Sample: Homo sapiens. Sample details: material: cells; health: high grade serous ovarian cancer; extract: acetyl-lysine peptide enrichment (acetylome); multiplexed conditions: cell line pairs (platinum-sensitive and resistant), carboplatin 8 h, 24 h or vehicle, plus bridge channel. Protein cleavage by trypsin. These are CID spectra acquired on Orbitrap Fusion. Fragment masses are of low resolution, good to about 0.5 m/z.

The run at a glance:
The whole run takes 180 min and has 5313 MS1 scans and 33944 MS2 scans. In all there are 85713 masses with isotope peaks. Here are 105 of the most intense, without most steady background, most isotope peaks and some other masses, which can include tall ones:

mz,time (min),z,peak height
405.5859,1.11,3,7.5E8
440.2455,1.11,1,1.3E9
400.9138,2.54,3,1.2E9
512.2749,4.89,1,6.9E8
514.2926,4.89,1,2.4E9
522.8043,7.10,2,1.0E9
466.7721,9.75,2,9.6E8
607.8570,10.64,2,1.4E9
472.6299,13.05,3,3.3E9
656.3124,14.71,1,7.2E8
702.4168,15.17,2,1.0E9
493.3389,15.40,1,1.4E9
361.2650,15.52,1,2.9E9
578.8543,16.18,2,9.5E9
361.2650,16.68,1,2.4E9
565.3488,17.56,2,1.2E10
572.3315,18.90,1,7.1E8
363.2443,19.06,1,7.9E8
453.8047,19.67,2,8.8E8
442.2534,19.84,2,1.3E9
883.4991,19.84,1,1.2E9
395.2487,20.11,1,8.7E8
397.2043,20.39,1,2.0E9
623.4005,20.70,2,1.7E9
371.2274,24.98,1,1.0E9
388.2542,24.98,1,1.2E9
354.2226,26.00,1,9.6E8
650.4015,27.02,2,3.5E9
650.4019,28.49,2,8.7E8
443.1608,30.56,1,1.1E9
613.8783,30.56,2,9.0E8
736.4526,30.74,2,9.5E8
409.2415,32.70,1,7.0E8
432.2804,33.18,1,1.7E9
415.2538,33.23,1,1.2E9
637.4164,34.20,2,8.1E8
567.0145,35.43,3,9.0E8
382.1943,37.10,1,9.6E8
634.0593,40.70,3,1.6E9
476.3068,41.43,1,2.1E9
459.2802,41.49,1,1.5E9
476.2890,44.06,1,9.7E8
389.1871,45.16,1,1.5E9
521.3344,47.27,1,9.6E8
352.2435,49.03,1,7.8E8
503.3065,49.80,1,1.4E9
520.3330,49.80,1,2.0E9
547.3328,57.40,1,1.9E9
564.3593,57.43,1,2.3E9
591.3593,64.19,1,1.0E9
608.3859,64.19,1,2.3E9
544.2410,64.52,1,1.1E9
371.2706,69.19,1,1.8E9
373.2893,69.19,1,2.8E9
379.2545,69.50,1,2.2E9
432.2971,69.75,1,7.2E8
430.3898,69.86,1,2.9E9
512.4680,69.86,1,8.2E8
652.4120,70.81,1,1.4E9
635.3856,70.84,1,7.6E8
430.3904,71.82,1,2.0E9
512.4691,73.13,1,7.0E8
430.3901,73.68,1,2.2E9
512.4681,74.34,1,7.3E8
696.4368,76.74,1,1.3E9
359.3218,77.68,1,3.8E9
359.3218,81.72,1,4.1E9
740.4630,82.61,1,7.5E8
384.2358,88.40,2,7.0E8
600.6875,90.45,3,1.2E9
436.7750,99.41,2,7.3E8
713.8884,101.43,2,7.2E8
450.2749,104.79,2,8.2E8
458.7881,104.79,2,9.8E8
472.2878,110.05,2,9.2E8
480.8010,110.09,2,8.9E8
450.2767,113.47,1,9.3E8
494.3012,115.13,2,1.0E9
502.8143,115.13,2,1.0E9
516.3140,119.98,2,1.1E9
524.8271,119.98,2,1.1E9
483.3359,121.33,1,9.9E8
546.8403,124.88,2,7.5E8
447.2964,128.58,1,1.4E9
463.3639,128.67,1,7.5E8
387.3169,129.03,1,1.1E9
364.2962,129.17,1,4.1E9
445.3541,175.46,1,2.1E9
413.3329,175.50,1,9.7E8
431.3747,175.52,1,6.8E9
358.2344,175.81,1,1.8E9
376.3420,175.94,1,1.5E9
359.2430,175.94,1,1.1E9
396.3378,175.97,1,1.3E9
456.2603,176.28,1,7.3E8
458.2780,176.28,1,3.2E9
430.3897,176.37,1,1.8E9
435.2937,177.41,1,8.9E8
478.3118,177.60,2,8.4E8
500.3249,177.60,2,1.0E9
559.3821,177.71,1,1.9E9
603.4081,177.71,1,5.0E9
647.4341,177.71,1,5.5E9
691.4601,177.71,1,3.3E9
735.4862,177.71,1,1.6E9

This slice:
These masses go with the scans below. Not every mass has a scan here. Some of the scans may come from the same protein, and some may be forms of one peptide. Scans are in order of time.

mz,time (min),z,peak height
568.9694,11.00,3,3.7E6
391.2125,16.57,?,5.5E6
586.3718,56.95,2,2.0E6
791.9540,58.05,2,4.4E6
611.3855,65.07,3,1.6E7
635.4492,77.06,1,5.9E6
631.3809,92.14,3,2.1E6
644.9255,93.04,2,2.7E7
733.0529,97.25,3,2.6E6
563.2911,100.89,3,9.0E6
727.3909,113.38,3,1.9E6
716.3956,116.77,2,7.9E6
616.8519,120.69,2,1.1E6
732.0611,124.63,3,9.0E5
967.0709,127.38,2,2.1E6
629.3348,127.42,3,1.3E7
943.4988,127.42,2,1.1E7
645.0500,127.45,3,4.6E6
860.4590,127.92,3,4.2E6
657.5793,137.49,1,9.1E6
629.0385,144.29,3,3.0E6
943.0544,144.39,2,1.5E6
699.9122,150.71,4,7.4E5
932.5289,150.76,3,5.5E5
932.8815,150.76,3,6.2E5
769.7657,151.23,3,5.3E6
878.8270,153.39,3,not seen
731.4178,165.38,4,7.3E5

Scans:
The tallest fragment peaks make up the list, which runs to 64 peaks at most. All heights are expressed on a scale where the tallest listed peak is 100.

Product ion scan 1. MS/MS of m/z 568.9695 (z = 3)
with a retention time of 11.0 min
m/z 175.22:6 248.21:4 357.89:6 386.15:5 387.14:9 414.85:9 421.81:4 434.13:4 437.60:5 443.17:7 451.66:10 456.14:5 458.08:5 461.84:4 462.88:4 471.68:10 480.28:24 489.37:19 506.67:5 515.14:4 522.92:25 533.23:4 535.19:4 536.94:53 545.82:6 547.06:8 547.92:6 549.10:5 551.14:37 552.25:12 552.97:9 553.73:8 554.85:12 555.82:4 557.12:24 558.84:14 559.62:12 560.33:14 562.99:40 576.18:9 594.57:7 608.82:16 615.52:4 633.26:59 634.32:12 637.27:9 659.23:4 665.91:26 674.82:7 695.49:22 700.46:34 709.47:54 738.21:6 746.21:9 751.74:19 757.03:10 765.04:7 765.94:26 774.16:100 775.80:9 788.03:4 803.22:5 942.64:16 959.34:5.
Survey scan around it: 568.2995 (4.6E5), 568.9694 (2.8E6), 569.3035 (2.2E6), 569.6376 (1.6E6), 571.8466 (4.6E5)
Sequences that fit:
#1 [+229.1629]-C[+57.0215]VASNAAGADSLAIR: 90%
From: Matrix-remodeling-associated protein 5 (MXRA5, Q9NR99)
Annotated peaks:
175.22 → y1
437.60 → y9(2+)
489.37 → b2
560.33 → b3
709.47 → b13(2+)
765.94 → b14(2+)
942.64 → b8-18
700.46 → b13-18(2+)
757.03 → b14-18(2+)
562.99 → parent-18(3+)

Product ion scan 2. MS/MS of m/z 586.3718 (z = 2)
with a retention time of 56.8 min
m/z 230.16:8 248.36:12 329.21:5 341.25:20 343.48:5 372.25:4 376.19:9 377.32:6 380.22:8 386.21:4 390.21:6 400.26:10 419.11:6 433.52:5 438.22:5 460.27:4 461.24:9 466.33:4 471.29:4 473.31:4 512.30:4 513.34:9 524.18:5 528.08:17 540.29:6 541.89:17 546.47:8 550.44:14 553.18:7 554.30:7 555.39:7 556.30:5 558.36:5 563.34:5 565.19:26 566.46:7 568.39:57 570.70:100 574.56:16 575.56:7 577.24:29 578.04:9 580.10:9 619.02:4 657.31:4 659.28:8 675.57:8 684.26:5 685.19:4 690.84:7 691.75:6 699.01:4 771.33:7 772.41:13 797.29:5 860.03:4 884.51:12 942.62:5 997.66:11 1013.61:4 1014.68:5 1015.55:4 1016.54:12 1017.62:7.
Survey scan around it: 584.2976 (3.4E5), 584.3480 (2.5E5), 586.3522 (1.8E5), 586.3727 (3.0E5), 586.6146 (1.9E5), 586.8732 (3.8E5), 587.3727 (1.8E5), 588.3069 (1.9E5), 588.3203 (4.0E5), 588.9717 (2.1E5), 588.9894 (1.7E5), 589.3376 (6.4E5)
Sequences that fit:
#1 [+229.1629]-K[+42.0106]LGNSLLR: 99%
From: Nuclear mitotic apparatus protein 1 (NUMA1, Q14980)
Annotated peaks:
659.28 → y6
772.41 → y7
400.26 → b1
513.34 → b2
884.51 → b6
997.66 → b7
471.29 → y4-17
372.25 → a1
577.24 → parent-18(2+)

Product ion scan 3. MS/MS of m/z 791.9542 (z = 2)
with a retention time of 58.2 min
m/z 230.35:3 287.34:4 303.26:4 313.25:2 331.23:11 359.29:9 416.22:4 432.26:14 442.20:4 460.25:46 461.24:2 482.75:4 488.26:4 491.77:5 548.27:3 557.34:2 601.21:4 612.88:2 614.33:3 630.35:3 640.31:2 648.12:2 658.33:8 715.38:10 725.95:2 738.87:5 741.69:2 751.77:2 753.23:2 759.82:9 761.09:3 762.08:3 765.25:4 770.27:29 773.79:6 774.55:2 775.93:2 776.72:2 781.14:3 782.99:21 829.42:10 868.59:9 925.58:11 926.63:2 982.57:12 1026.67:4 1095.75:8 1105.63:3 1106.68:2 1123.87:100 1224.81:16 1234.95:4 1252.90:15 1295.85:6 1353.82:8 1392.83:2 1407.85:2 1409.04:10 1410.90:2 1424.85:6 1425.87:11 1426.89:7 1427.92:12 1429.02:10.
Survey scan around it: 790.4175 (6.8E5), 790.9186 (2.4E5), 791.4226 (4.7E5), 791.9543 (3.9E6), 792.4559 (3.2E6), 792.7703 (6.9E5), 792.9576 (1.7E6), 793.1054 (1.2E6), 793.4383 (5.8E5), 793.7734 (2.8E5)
Sequences that fit:
#1 [+229.1629]-TEPTGPK[+42.0106]LEALR: 99%
From: Nuclear mitotic apparatus protein 1 (NUMA1, Q14980)
Annotated peaks:
359.29 → y3
488.26 → y4
868.59 → y7
925.58 → y8
1026.67 → y9
1123.87 → y10
1252.90 → y11
331.23 → b1
460.25 → b2
557.34 → b3
658.33 → b4
715.38 → b5
982.57 → b7
1095.75 → b8
1224.81 → b9
1295.85 → b10
1409.04 → b11
1105.63 → y10-18
442.20 → b2-18
303.26 → a1
432.26 → a2
630.35 → a4
782.99 → parent-18(2+)
461.24 → b2+i
926.63 → y8+i

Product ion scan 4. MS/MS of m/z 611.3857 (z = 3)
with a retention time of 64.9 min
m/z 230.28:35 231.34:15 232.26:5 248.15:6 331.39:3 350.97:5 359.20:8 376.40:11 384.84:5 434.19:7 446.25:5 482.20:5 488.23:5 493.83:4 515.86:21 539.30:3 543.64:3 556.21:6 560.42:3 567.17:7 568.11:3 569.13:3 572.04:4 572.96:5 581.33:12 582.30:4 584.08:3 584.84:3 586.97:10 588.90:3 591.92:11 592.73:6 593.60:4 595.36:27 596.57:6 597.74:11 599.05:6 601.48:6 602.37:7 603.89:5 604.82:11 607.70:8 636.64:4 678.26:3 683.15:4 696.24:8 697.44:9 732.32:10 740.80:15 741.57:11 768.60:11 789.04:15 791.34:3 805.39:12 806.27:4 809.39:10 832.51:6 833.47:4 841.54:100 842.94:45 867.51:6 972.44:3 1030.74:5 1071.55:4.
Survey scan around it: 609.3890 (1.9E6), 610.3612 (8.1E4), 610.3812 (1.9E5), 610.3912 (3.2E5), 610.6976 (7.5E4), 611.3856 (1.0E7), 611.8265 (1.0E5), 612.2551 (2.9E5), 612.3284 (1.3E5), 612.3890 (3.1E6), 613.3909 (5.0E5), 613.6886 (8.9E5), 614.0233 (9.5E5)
Sequences that fit: unassigned

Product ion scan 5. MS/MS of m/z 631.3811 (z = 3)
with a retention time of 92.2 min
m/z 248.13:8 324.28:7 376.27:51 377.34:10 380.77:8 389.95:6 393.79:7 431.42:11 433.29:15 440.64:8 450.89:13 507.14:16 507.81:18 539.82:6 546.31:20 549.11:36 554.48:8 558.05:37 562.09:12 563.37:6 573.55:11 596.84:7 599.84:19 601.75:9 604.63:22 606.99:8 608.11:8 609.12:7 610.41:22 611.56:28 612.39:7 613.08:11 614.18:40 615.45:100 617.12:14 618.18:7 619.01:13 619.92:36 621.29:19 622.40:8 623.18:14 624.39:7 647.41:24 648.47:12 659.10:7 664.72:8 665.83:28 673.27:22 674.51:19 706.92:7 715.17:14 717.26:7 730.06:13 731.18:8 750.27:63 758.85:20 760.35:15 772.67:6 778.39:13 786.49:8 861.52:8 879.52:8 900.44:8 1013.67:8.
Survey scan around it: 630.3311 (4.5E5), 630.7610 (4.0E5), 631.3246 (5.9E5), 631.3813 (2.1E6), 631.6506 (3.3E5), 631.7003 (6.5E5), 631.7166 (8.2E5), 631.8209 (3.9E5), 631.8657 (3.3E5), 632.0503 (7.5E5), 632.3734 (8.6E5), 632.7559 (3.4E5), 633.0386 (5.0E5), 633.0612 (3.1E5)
Sequences that fit:
#1 [+229.1629]-TTQIINITMTK[+42.0106]K[+229.1629]: 99%
From: Nuclear mitotic apparatus protein 1 (NUMA1, Q14980)
Annotated peaks:
376.27 → y1
546.31 → y2
647.41 → y3
324.28 → y3(2+)
778.39 → y4
389.95 → y4(2+)
879.52 → y5
610.41 → y8(2+)
673.27 → b4
786.49 → b5
900.44 → b6
450.89 → b6(2+)
1013.67 → b7
507.81 → b7(2+)
558.05 → b8(2+)
623.18 → b9(2+)
758.85 → b11(2+)
760.35 → y4-18
861.52 → y5-18
549.11 → b8-18(2+)
614.18 → b9-18(2+)
377.34 → y1+i
648.47 → y3+i

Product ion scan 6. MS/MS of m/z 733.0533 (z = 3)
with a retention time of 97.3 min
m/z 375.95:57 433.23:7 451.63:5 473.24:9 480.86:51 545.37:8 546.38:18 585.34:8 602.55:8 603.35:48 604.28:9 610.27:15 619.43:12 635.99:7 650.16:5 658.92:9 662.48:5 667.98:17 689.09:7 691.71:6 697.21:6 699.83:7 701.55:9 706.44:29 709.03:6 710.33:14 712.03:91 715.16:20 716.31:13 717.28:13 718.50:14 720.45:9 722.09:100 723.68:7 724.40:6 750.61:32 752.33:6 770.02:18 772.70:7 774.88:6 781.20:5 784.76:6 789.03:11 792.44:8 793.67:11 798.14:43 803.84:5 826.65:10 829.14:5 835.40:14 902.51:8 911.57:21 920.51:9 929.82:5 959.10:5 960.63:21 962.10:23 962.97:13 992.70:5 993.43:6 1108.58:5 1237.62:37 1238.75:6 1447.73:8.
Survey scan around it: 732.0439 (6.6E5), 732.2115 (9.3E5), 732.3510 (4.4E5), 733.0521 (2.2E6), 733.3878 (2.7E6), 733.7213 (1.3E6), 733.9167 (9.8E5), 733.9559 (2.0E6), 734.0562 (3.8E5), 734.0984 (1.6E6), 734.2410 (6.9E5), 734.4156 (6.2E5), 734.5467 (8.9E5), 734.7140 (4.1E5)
Sequences that fit:
#1 [+229.1629]-DVDFEGTDEPIFGK[+42.0106]K[+229.1629]: 99%
From: Exosome RNA helicase MTR4 (MTREX, P42285)
Annotated peaks:
546.38 → y2
603.35 → y3
750.61 → y4
960.63 → y6
480.86 → y6(2+)
545.37 → y7(2+)
706.44 → b4
835.40 → b5
993.43 → b7
1108.58 → b8
1237.62 → b9
619.43 → b9(2+)
667.98 → b10(2+)
1447.73 → b11
724.40 → b11(2+)
798.14 → b12(2+)
826.65 → b13(2+)
911.57 → b14(2+)
610.27 → b9-18(2+)
658.92 → b10-18(2+)
789.03 → b12-18(2+)
902.51 → b14-18(2+)
375.95 → y4(2+) or y1
585.34 → y3-18 or y13(3+)
604.28 → y3+i
1238.75 → b9+i

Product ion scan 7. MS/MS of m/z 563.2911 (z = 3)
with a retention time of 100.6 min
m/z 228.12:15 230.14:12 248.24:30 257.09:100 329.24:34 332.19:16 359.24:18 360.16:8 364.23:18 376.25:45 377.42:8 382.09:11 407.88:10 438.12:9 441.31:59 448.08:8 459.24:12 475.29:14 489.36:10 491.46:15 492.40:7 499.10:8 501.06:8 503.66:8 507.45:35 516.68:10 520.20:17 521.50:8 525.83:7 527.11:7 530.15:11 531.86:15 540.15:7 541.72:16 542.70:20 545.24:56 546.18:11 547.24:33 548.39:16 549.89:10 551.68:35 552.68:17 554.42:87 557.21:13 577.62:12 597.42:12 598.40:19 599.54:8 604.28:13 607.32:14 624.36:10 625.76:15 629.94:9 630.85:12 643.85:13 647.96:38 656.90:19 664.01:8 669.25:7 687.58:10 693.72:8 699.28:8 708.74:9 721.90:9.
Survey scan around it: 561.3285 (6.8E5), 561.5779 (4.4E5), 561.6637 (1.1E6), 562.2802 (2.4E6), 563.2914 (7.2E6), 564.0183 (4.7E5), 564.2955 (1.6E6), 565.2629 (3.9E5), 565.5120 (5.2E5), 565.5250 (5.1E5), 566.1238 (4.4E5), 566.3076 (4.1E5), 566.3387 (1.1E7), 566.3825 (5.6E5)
Sequences that fit: not identified

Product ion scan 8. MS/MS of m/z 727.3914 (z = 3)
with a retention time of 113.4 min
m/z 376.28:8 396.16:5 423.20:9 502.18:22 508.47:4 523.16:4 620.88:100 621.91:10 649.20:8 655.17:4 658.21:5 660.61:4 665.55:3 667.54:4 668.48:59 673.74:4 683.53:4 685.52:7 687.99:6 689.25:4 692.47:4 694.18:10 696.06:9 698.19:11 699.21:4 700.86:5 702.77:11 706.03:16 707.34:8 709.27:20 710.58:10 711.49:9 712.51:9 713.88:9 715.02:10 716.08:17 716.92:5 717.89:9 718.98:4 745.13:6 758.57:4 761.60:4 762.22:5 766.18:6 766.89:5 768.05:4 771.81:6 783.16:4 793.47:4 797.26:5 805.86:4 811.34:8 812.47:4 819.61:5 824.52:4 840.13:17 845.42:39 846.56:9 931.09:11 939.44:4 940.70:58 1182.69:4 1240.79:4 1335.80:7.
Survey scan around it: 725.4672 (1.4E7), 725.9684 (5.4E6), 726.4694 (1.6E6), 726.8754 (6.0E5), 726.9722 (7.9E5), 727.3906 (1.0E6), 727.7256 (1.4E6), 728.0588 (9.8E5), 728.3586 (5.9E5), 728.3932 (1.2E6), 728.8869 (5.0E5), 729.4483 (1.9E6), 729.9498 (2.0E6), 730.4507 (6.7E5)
Sequences that fit:
#1 [+229.1629]-SSFFIEPQK[+42.0106]PVFPETR: 99%
From: Chromosome alignment-maintaining phosphoprotein 1 (CHAMP1, Q96JM3)
Annotated peaks:
502.18 → y4
649.20 → y5
845.42 → y7
423.20 → y7(2+)
508.47 → y8(2+)
1240.79 → y10
620.88 → y10(2+)
685.52 → y11(2+)
698.19 → b4
811.34 → b5
940.70 → b6
1335.80 → b9
668.48 → b9(2+)
840.13 → b12(2+)
793.47 → b5-18
523.16 → a3
699.21 → b4+i
812.47 → b5+i
846.56 → y7+i

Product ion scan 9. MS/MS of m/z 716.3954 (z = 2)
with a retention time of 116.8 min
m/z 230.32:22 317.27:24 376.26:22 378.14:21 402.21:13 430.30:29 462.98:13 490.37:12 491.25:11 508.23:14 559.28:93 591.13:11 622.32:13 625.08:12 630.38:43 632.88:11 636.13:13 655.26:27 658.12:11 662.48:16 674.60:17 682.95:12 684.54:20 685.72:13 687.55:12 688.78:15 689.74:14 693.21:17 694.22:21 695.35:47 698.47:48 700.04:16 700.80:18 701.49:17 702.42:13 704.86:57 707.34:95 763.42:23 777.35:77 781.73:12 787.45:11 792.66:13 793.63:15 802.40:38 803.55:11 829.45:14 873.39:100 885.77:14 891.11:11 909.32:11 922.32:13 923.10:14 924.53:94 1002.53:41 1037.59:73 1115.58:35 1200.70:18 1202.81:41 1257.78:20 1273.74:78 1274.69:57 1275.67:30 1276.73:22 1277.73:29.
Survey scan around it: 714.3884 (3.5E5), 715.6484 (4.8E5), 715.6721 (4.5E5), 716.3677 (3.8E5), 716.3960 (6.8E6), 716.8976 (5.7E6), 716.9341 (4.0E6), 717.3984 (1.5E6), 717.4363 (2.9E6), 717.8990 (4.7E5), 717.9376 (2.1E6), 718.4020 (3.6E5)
Sequences that fit:
#1 [+229.1629]-SLEAFFLYGR: 99%
From: Gem-associated protein 5 (GEMIN5, Q8TEQ6)
Annotated peaks:
508.23 → y4
655.26 → y5
802.40 → y6
873.39 → y7
1002.53 → y8
1115.58 → y9
317.27 → b1
430.30 → b2
559.28 → b3
630.38 → b4
777.35 → b5
924.53 → b6
1037.59 → b7
1200.70 → b8
1257.78 → b9
378.14 → y3-17
490.37 → y4-18
402.21 → a2 or y6(2+)
707.34 → parent-18(2+)
803.55 → y6+i

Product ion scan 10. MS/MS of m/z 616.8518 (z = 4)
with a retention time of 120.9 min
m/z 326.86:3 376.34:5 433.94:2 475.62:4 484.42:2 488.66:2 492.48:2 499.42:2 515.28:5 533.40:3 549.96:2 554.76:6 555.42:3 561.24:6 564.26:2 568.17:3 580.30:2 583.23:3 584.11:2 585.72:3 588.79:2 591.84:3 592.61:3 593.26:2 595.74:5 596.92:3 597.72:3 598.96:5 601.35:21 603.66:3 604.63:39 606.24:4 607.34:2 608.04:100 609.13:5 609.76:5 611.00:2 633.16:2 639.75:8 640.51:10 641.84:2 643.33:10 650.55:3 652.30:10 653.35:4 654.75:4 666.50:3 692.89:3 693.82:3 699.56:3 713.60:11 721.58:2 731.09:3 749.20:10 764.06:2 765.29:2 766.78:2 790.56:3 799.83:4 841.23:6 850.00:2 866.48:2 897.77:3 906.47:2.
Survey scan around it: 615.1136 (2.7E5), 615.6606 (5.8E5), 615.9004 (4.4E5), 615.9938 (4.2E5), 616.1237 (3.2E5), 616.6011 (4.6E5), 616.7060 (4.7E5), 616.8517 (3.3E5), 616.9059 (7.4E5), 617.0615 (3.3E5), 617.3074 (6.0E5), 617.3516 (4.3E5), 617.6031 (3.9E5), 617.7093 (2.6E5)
Sequences that fit:
#1 [+229.1629]-RFLNSGGFIGFATTIHQIVR selected as M+1: 99%
From: Multifunctional procollagen lysine hydroxylase and glycosyltransferase LH3 (PLOD3, O60568)
Annotated peaks:
652.30 → y5
866.48 → y7
533.40 → b2
713.60 → b11(2+)
749.20 → b12(2+)
653.35 → y5+i

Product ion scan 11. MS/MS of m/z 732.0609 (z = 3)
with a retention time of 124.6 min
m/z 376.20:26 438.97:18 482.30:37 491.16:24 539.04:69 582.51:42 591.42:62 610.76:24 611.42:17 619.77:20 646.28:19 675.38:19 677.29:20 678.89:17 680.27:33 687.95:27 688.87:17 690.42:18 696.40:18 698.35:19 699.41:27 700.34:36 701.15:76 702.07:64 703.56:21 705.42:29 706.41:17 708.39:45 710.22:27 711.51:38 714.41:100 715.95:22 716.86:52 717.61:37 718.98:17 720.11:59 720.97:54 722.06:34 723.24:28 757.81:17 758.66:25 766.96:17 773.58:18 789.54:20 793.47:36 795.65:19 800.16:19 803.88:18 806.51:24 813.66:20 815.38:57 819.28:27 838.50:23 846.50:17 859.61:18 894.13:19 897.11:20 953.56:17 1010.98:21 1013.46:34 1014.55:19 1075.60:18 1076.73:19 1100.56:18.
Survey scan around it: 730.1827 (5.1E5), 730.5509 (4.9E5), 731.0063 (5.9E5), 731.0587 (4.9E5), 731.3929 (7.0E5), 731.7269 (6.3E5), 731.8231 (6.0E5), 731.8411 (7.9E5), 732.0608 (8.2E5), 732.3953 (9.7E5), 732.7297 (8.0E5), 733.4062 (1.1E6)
Sequences that fit:
#1 [+229.1629]-DHLLSVSLSGYINYLDR: 99%
From: WD repeat-containing protein 1 (WDR1, O75083)
Annotated peaks:
680.27 → y5
793.47 → y6
1013.46 → y8
1100.56 → y9
700.34 → y12(2+)
482.30 → b2
708.39 → b4
591.42 → b9(2+)
619.77 → b10(2+)
757.81 → b12(2+)
815.38 → b13(2+)
1010.98 → b16(2+)
690.42 → b4-18
1014.55 → y8+i

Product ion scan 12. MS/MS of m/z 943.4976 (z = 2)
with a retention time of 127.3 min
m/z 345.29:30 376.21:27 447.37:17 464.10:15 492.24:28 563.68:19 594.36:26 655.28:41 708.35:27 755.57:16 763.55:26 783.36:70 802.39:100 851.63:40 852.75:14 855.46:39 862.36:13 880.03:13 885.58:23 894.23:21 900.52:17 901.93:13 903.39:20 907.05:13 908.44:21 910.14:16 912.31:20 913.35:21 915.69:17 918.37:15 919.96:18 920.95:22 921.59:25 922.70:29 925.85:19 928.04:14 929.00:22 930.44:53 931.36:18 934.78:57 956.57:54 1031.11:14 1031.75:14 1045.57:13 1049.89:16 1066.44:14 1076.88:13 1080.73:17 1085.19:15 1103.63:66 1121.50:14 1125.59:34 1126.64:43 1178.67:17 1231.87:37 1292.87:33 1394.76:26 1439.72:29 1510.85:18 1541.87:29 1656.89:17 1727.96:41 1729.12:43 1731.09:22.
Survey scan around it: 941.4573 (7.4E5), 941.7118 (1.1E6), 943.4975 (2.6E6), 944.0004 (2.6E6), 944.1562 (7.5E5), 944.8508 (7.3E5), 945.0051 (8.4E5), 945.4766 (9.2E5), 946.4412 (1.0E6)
Sequences that fit:
#1 [+229.1629]-DFYQFTFNFAK[+229.1629]: 99%
From: DCN1-like protein 1 (DCUN1D1, Q96GG9)
Annotated peaks:
376.21 → y1
447.37 → y2
594.36 → y3
708.35 → y4
855.46 → y5
956.57 → y6
1103.63 → y7
1231.87 → y8
1394.76 → y9
1541.87 → y10
345.29 → b1
492.24 → b2
655.28 → b3
783.36 → b4
930.44 → b5
1178.67 → b7
1439.72 → b9
1510.85 → b10
913.35 → b5-17
934.78 → parent-18(2+)
931.36 → b5+i

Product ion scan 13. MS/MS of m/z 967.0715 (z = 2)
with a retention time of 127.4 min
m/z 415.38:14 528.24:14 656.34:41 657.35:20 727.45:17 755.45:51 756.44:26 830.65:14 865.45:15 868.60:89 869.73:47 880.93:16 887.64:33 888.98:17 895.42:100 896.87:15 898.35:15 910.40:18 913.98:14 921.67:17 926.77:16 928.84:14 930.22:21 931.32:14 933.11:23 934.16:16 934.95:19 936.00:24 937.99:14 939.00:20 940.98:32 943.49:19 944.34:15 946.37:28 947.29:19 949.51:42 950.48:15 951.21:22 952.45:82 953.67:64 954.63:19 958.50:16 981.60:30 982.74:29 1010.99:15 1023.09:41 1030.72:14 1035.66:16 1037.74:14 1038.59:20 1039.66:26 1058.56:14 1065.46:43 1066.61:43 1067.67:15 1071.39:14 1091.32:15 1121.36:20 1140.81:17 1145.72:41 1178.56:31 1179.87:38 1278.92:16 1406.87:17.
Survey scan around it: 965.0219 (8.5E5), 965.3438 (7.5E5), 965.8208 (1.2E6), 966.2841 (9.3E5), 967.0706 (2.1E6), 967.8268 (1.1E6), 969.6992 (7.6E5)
Sequences that fit:
#1 [+229.1629]-GQIQVILGPMFSGK[+229.1629]: 99%
From: Thymidine kinase, cytosolic (TK1, P04183)
Annotated peaks:
895.42 → y6
952.45 → y7
1065.46 → y8
1178.56 → y9
528.24 → b3
656.34 → b4
755.45 → b5
868.60 → b6
981.60 → b7
1038.59 → b8
727.45 → a5
657.35 → b4+i
756.44 → b5+i
869.73 → b6+i

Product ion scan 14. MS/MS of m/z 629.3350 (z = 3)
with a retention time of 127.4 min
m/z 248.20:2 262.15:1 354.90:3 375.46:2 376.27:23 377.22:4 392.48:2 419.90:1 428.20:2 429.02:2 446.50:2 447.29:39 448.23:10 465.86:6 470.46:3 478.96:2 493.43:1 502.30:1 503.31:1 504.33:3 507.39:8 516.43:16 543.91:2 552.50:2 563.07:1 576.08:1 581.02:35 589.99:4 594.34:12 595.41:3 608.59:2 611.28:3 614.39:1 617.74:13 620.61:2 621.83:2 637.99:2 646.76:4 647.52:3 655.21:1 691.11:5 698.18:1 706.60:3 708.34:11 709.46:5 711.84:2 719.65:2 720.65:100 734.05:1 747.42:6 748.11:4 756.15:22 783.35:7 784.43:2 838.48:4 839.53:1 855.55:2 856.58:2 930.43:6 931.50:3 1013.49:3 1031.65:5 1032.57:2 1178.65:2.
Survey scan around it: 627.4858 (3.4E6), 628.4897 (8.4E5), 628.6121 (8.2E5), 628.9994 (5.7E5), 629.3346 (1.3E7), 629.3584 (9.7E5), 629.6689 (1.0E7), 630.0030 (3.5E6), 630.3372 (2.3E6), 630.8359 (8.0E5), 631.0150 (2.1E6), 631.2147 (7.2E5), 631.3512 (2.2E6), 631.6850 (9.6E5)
The same neutral mass as scan 12, at another charge and at about the same time. Recurring here: scan 12's b4, b5, y1, y2, y3 and y4.
Sequences that fit:
#1 [+229.1629]-DFYQFTFNFAK[+229.1629]: 99%
From: DCN1-like protein 1 (DCUN1D1, Q96GG9)
Annotated peaks:
376.27 → y1
447.29 → y2
594.34 → y3
708.34 → y4
428.20 → y5(2+)
552.50 → y7(2+)
783.35 → b4
930.43 → b5
465.86 → b5(2+)
516.43 → b6(2+)
589.99 → b7(2+)
646.76 → b8(2+)
720.65 → b9(2+)
756.15 → b10(2+)
838.48 → y5-17
1013.49 → b6-18
507.39 → b6-18(2+)
581.02 → b7-18(2+)
377.22 → y1+i
448.23 → y2+i
595.41 → y3+i
709.46 → y4+i
784.43 → b4+i
839.53 → y5-17+i
931.50 → b5+i

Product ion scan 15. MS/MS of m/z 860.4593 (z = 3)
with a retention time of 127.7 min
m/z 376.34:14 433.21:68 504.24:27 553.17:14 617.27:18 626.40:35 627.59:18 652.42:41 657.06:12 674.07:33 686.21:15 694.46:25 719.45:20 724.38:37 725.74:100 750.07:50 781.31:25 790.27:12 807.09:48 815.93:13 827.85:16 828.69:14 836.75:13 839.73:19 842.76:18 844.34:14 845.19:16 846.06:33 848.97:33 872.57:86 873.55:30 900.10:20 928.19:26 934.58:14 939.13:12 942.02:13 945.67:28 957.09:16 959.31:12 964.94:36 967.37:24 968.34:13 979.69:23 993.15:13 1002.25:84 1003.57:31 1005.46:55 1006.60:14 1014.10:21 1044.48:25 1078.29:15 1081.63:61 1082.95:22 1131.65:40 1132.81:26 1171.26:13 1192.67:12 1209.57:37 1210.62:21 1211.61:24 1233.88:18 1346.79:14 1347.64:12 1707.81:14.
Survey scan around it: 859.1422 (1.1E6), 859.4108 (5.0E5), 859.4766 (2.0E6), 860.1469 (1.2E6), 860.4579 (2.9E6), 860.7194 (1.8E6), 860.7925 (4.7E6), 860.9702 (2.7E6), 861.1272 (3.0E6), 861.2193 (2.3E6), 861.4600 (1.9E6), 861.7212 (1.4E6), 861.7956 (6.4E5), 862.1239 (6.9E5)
Sequences that fit:
#1 [+229.1629]-LGLLVFPYTHQNWEVQYSR: 99%
From: Protein YIF1A (YIF1A, O95070)
Annotated peaks:
553.17 → y4
652.42 → y5
781.31 → y6
967.37 → y7
1081.63 → y8
1209.57 → y9
1346.79 → y10
674.07 → y10(2+)
724.38 → y11(2+)
1707.81 → y13
928.19 → y14(2+)
626.40 → b4
725.74 → b5
872.57 → b6
1233.88 → b9
617.27 → b9(2+)
686.21 → b10(2+)
750.07 → b11(2+)
807.09 → b12(2+)
900.10 → b13(2+)
964.94 → b14(2+)
1014.10 → b15(2+)
1078.29 → b16(2+)
627.59 → b4+i
873.55 → b6+i
968.34 → y7+i
1210.62 → y9+i
1347.64 → y10+i

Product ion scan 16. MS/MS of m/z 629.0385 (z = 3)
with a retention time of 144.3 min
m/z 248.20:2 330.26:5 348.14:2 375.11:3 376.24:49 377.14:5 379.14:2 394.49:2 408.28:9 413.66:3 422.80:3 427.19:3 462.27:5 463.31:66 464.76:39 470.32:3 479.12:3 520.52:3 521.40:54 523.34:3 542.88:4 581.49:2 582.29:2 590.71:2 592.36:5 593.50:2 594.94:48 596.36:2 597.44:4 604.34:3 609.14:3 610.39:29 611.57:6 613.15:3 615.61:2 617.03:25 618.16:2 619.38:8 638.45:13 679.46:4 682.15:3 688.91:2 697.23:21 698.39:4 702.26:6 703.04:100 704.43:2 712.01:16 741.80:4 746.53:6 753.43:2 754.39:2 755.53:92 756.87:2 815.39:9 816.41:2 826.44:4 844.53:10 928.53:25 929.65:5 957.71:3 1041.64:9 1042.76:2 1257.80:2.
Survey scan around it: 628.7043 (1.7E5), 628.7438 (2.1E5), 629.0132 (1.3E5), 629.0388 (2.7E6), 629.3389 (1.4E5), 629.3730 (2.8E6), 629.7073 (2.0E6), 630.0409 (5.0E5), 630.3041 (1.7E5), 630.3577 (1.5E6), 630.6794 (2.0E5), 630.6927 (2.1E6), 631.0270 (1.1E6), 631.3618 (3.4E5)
Sequences that fit:
#1 [+229.1629]-NFQPVIIFSFSK[+229.1629]: 99%
From: Exosome RNA helicase MTR4 (MTREX, P42285)
Annotated peaks:
376.24 → y1
463.31 → y2
610.39 → y3
844.53 → y5
422.80 → y5(2+)
957.71 → y6
619.38 → b3
815.39 → b5
408.28 → b5(2+)
928.53 → b6
464.76 → b6(2+)
1041.64 → b7
521.40 → b7(2+)
594.94 → b8(2+)
638.45 → b9(2+)
712.01 → b10(2+)
755.53 → b11(2+)
592.36 → y3-18
679.46 → y4-18
826.44 → y5-18
470.32 → y6-18(2+)
1257.80 → b9-18
703.04 → b10-18(2+)
746.53 → b11-18(2+)
377.14 → y1+i
593.50 → y3-18+i
611.57 → y3+i
816.41 → b5+i
929.65 → b6+i
1042.76 → b7+i

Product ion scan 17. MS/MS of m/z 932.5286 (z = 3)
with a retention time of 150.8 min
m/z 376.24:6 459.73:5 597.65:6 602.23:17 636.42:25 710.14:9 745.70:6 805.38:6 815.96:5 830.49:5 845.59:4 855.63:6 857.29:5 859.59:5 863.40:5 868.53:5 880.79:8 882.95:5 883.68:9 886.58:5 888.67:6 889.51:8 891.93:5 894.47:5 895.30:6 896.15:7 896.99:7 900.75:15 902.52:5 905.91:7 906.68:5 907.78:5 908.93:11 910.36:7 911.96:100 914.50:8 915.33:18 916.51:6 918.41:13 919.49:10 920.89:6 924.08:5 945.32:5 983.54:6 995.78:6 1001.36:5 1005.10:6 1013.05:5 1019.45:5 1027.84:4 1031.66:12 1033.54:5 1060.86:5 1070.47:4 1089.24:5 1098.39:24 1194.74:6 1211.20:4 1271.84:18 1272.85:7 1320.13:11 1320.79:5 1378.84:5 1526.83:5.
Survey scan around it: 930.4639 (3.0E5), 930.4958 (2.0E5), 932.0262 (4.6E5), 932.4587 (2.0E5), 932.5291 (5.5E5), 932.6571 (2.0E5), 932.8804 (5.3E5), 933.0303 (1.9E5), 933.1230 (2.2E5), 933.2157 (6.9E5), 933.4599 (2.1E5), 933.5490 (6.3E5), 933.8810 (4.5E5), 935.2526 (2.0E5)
Sequences that fit:
#1 [+229.1629]-IGSGGFGLIYLAFPTNK[+229.1629]PEK[+42.0106]DA: 40%
From: Serine/threonine-protein kinase VRK2 (VRK2, Q86Y07), if the peptide is right
Annotated peaks:
882.95 → y13(2+)
805.38 → b7
918.41 → b8
1031.66 → b9
1194.74 → b10
1378.84 → b12
1211.20 → b19(2+)
900.75 → b8-18
1098.39 → b17(2+) or y17(2+)

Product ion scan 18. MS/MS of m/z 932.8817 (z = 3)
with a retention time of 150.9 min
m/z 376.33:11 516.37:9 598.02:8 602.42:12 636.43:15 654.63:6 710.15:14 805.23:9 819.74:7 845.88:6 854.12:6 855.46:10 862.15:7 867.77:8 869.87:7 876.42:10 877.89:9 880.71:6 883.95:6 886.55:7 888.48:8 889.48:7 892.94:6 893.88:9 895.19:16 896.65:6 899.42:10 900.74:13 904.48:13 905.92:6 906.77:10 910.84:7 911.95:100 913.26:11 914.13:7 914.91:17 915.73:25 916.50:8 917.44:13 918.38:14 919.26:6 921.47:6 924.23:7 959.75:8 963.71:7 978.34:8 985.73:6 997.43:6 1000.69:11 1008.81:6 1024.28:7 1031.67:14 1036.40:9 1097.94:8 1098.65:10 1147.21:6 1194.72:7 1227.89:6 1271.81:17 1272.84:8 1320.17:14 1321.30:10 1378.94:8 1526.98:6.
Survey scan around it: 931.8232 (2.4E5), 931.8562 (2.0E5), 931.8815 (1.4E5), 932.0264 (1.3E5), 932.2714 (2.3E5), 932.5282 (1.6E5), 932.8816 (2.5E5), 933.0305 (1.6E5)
Sequences that fit:
#1 [+229.1629]-IGSGGFGLIYLAFPTNK[+229.1629]PEK[+229.1629]: 99%
From: Serine/threonine-protein kinase VRK2 (VRK2, Q86Y07)
Annotated peaks:
376.33 → y1
602.42 → y3
959.75 → y4
1271.81 → y7
636.43 → y7(2+)
710.15 → y8(2+)
1227.89 → y19(2+)
1031.67 → b9
1194.72 → b10
598.02 → b10(2+)
654.63 → b11(2+)
1378.94 → b12
516.37 → a4 or b9(2+)
1272.84 → y7+i

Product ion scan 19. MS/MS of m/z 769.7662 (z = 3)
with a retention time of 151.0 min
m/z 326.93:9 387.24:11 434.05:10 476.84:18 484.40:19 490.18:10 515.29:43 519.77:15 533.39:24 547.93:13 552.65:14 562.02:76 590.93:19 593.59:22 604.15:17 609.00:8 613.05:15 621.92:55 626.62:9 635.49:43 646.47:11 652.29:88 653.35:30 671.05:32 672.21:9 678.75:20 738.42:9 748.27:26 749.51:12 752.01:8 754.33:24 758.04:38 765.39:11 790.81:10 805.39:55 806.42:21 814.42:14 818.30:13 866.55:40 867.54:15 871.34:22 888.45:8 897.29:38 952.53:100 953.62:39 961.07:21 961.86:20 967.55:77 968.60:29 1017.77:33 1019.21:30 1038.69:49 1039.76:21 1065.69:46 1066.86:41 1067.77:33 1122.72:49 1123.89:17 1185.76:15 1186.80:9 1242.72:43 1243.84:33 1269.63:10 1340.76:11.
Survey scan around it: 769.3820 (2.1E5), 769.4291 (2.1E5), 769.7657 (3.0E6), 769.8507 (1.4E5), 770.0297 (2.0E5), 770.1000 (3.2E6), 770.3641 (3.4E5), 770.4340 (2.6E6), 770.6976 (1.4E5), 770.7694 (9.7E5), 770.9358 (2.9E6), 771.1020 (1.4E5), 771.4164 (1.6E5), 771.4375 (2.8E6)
Sequences that fit:
#1 [+229.1629]-FLNSGGFIGFATTIHQIVR: 99%
From: Multifunctional procollagen lysine hydroxylase and glycosyltransferase LH3 (PLOD3, O60568)
Annotated peaks:
387.24 → y3
515.29 → y4
652.29 → y5
326.93 → y5(2+)
765.39 → y6
866.55 → y7
434.05 → y7(2+)
967.55 → y8
484.40 → y8(2+)
1038.69 → y9
519.77 → y9(2+)
1185.76 → y10
593.59 → y10(2+)
1242.72 → y11
621.92 → y11(2+)
678.75 → y12(2+)
752.01 → y13(2+)
490.18 → b2
748.27 → b5
805.39 → b6
952.53 → b7
1065.69 → b8
1122.72 → b9
562.02 → b9(2+)
1269.63 → b10
635.49 → b10(2+)
1340.76 → b11
671.05 → b11(2+)
897.29 → b15(2+)
961.07 → b16(2+)
1017.77 → b17(2+)
613.05 → y11-18(2+)
626.62 → b10-18(2+)
653.35 → y5+i
806.42 → b6+i
867.54 → y7+i
953.62 → b7+i
968.60 → y8+i
1039.76 → y9+i
1123.89 → b9+i
1186.80 → y10+i
1243.84 → y11+i

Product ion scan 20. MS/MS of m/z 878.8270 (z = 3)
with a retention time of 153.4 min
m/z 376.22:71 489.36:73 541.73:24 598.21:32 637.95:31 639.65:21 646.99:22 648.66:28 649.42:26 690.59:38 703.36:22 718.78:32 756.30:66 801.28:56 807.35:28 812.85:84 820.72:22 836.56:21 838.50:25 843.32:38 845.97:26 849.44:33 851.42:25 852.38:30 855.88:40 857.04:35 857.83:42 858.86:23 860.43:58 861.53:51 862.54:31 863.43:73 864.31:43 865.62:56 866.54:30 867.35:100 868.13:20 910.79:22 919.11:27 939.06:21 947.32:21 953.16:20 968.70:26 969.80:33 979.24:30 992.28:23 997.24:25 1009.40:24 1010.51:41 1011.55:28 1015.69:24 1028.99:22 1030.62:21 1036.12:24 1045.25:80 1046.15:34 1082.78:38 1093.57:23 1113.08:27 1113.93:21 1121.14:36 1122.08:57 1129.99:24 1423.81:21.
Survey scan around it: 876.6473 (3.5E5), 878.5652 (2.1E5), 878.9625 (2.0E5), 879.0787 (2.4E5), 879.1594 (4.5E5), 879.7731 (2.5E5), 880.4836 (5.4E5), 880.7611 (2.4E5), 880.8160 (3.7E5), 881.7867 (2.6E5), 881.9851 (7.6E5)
Sequences that fit:
#1 [+229.1629]-ILATGANVILTTGGIDDMC[+57.0215]LK[+229.1629]: 90%
From: T-complex protein 1 subunit alpha (TCP1, P17987)
Annotated peaks:
376.22 → y1
489.36 → y2
1010.51 → y6
1082.78 → b9
598.21 → b10(2+)
812.85 → b15(2+)
1129.99 → b20(2+)
852.38 → b7-18
690.59 → b12-18(2+)
919.11 → b17-18(2+)
1121.14 → b20-18(2+)
756.30 → b6 or b14(2+)
1011.55 → y6+i

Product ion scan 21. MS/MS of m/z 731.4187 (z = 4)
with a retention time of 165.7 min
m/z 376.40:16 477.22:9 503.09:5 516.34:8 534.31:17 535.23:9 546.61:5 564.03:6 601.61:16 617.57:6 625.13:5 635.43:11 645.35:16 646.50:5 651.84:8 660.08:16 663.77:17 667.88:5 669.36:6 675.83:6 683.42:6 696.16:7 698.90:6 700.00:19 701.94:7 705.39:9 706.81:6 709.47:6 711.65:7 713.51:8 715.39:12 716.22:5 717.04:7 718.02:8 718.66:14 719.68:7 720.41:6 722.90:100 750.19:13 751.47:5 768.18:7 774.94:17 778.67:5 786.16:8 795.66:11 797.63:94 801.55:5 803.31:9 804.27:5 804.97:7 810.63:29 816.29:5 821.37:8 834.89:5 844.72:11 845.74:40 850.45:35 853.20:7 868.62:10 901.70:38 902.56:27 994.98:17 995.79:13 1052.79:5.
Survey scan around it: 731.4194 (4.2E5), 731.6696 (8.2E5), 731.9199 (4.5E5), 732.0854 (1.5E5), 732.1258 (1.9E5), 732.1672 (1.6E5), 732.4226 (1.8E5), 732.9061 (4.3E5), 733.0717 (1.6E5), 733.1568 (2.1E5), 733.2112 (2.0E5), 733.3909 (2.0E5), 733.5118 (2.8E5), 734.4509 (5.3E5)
Sequences that fit:
#1 [+229.1629]-DLLLAIHPPNYIVLWNADTGTK[+229.1629]: 99%
From: WD repeat-containing protein 11 (WDR11, Q9BZH6)
Annotated peaks:
376.40 → y1
477.22 → y2
534.31 → y3
635.43 → y4
821.37 → y6
868.62 → b6
795.66 → b12(2+)
901.70 → b14(2+)
994.98 → b15(2+)
516.34 → y3-18
850.45 → b6-18

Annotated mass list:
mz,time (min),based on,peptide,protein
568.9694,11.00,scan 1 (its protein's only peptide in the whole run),[+229.1629]-C[+57.0215]VASNAAGADSLAIR,MXRA5 (rests on one peptide)
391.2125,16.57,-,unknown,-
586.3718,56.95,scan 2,[+229.1629]-K[+42.0106]LGNSLLR,NUMA1
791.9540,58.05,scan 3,[+229.1629]-TEPTGPK[+42.0106]LEALR,NUMA1
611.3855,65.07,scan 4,unknown,-
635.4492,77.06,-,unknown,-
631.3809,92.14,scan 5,[+229.1629]-TTQIINITMTK[+42.0106]K[+229.1629],NUMA1
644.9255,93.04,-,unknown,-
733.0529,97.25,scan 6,[+229.1629]-DVDFEGTDEPIFGK[+42.0106]K[+229.1629],MTREX
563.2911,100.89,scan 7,unknown,-
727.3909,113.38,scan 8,[+229.1629]-SSFFIEPQK[+42.0106]PVFPETR,CHAMP1
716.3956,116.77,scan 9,[+229.1629]-SLEAFFLYGR,GEMIN5
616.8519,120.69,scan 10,[+229.1629]-RFLNSGGFIGFATTIHQIVR selected as M+1,PLOD3
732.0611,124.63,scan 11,[+229.1629]-DHLLSVSLSGYINYLDR,WDR1
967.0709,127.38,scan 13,[+229.1629]-GQIQVILGPMFSGK[+229.1629],TK1
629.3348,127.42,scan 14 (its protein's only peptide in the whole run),[+229.1629]-DFYQFTFNFAK[+229.1629],DCUN1D1 (rests on one peptide)
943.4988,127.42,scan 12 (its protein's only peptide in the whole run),[+229.1629]-DFYQFTFNFAK[+229.1629],DCUN1D1 (rests on one peptide)
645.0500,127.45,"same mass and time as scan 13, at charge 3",[+229.1629]-GQIQVILGPMFSGK[+229.1629],TK1
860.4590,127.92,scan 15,[+229.1629]-LGLLVFPYTHQNWEVQYSR,YIF1A
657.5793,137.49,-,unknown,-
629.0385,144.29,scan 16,[+229.1629]-NFQPVIIFSFSK[+229.1629],MTREX
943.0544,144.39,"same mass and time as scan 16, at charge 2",[+229.1629]-NFQPVIIFSFSK[+229.1629],MTREX
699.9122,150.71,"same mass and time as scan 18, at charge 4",[+229.1629]-IGSGGFGLIYLAFPTNK[+229.1629]PEK[+229.1629],VRK2
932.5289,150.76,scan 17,[+229.1629]-IGSGGFGLIYLAFPTNK[+229.1629]PEK[+42.0106]DA (only a guess),"VRK2, if the peptide is right"
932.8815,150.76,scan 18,[+229.1629]-IGSGGFGLIYLAFPTNK[+229.1629]PEK[+229.1629],VRK2
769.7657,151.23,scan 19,[+229.1629]-FLNSGGFIGFATTIHQIVR,PLOD3
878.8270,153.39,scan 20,[+229.1629]-ILATGANVILTTGGIDDMC[+57.0215]LK[+229.1629],TCP1
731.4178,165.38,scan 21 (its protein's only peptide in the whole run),[+229.1629]-DLLLAIHPPNYIVLWNADTGTK[+229.1629],WDR11 (rests on one peptide)

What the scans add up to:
- Scans 2, 3 and 5: 3 peptides of Nuclear mitotic apparatus protein 1 (NUMA1, Q14980). These scans cover residues 1115-1126, 1811-1822 and 2058-2065 of its 2115 residues.
- Scans 6 and 16: 2 peptides of Exosome RNA helicase MTR4 (MTREX, P42285). These scans cover residues 65-79 and 385-396 of its 1042 residues.
- Scans 10 and 19: 2 peptides of Multifunctional procollagen lysine hydroxylase and glycosyltransferase LH3 (PLOD3, O60568). These scans cover residues 162-181 of its 738 residues.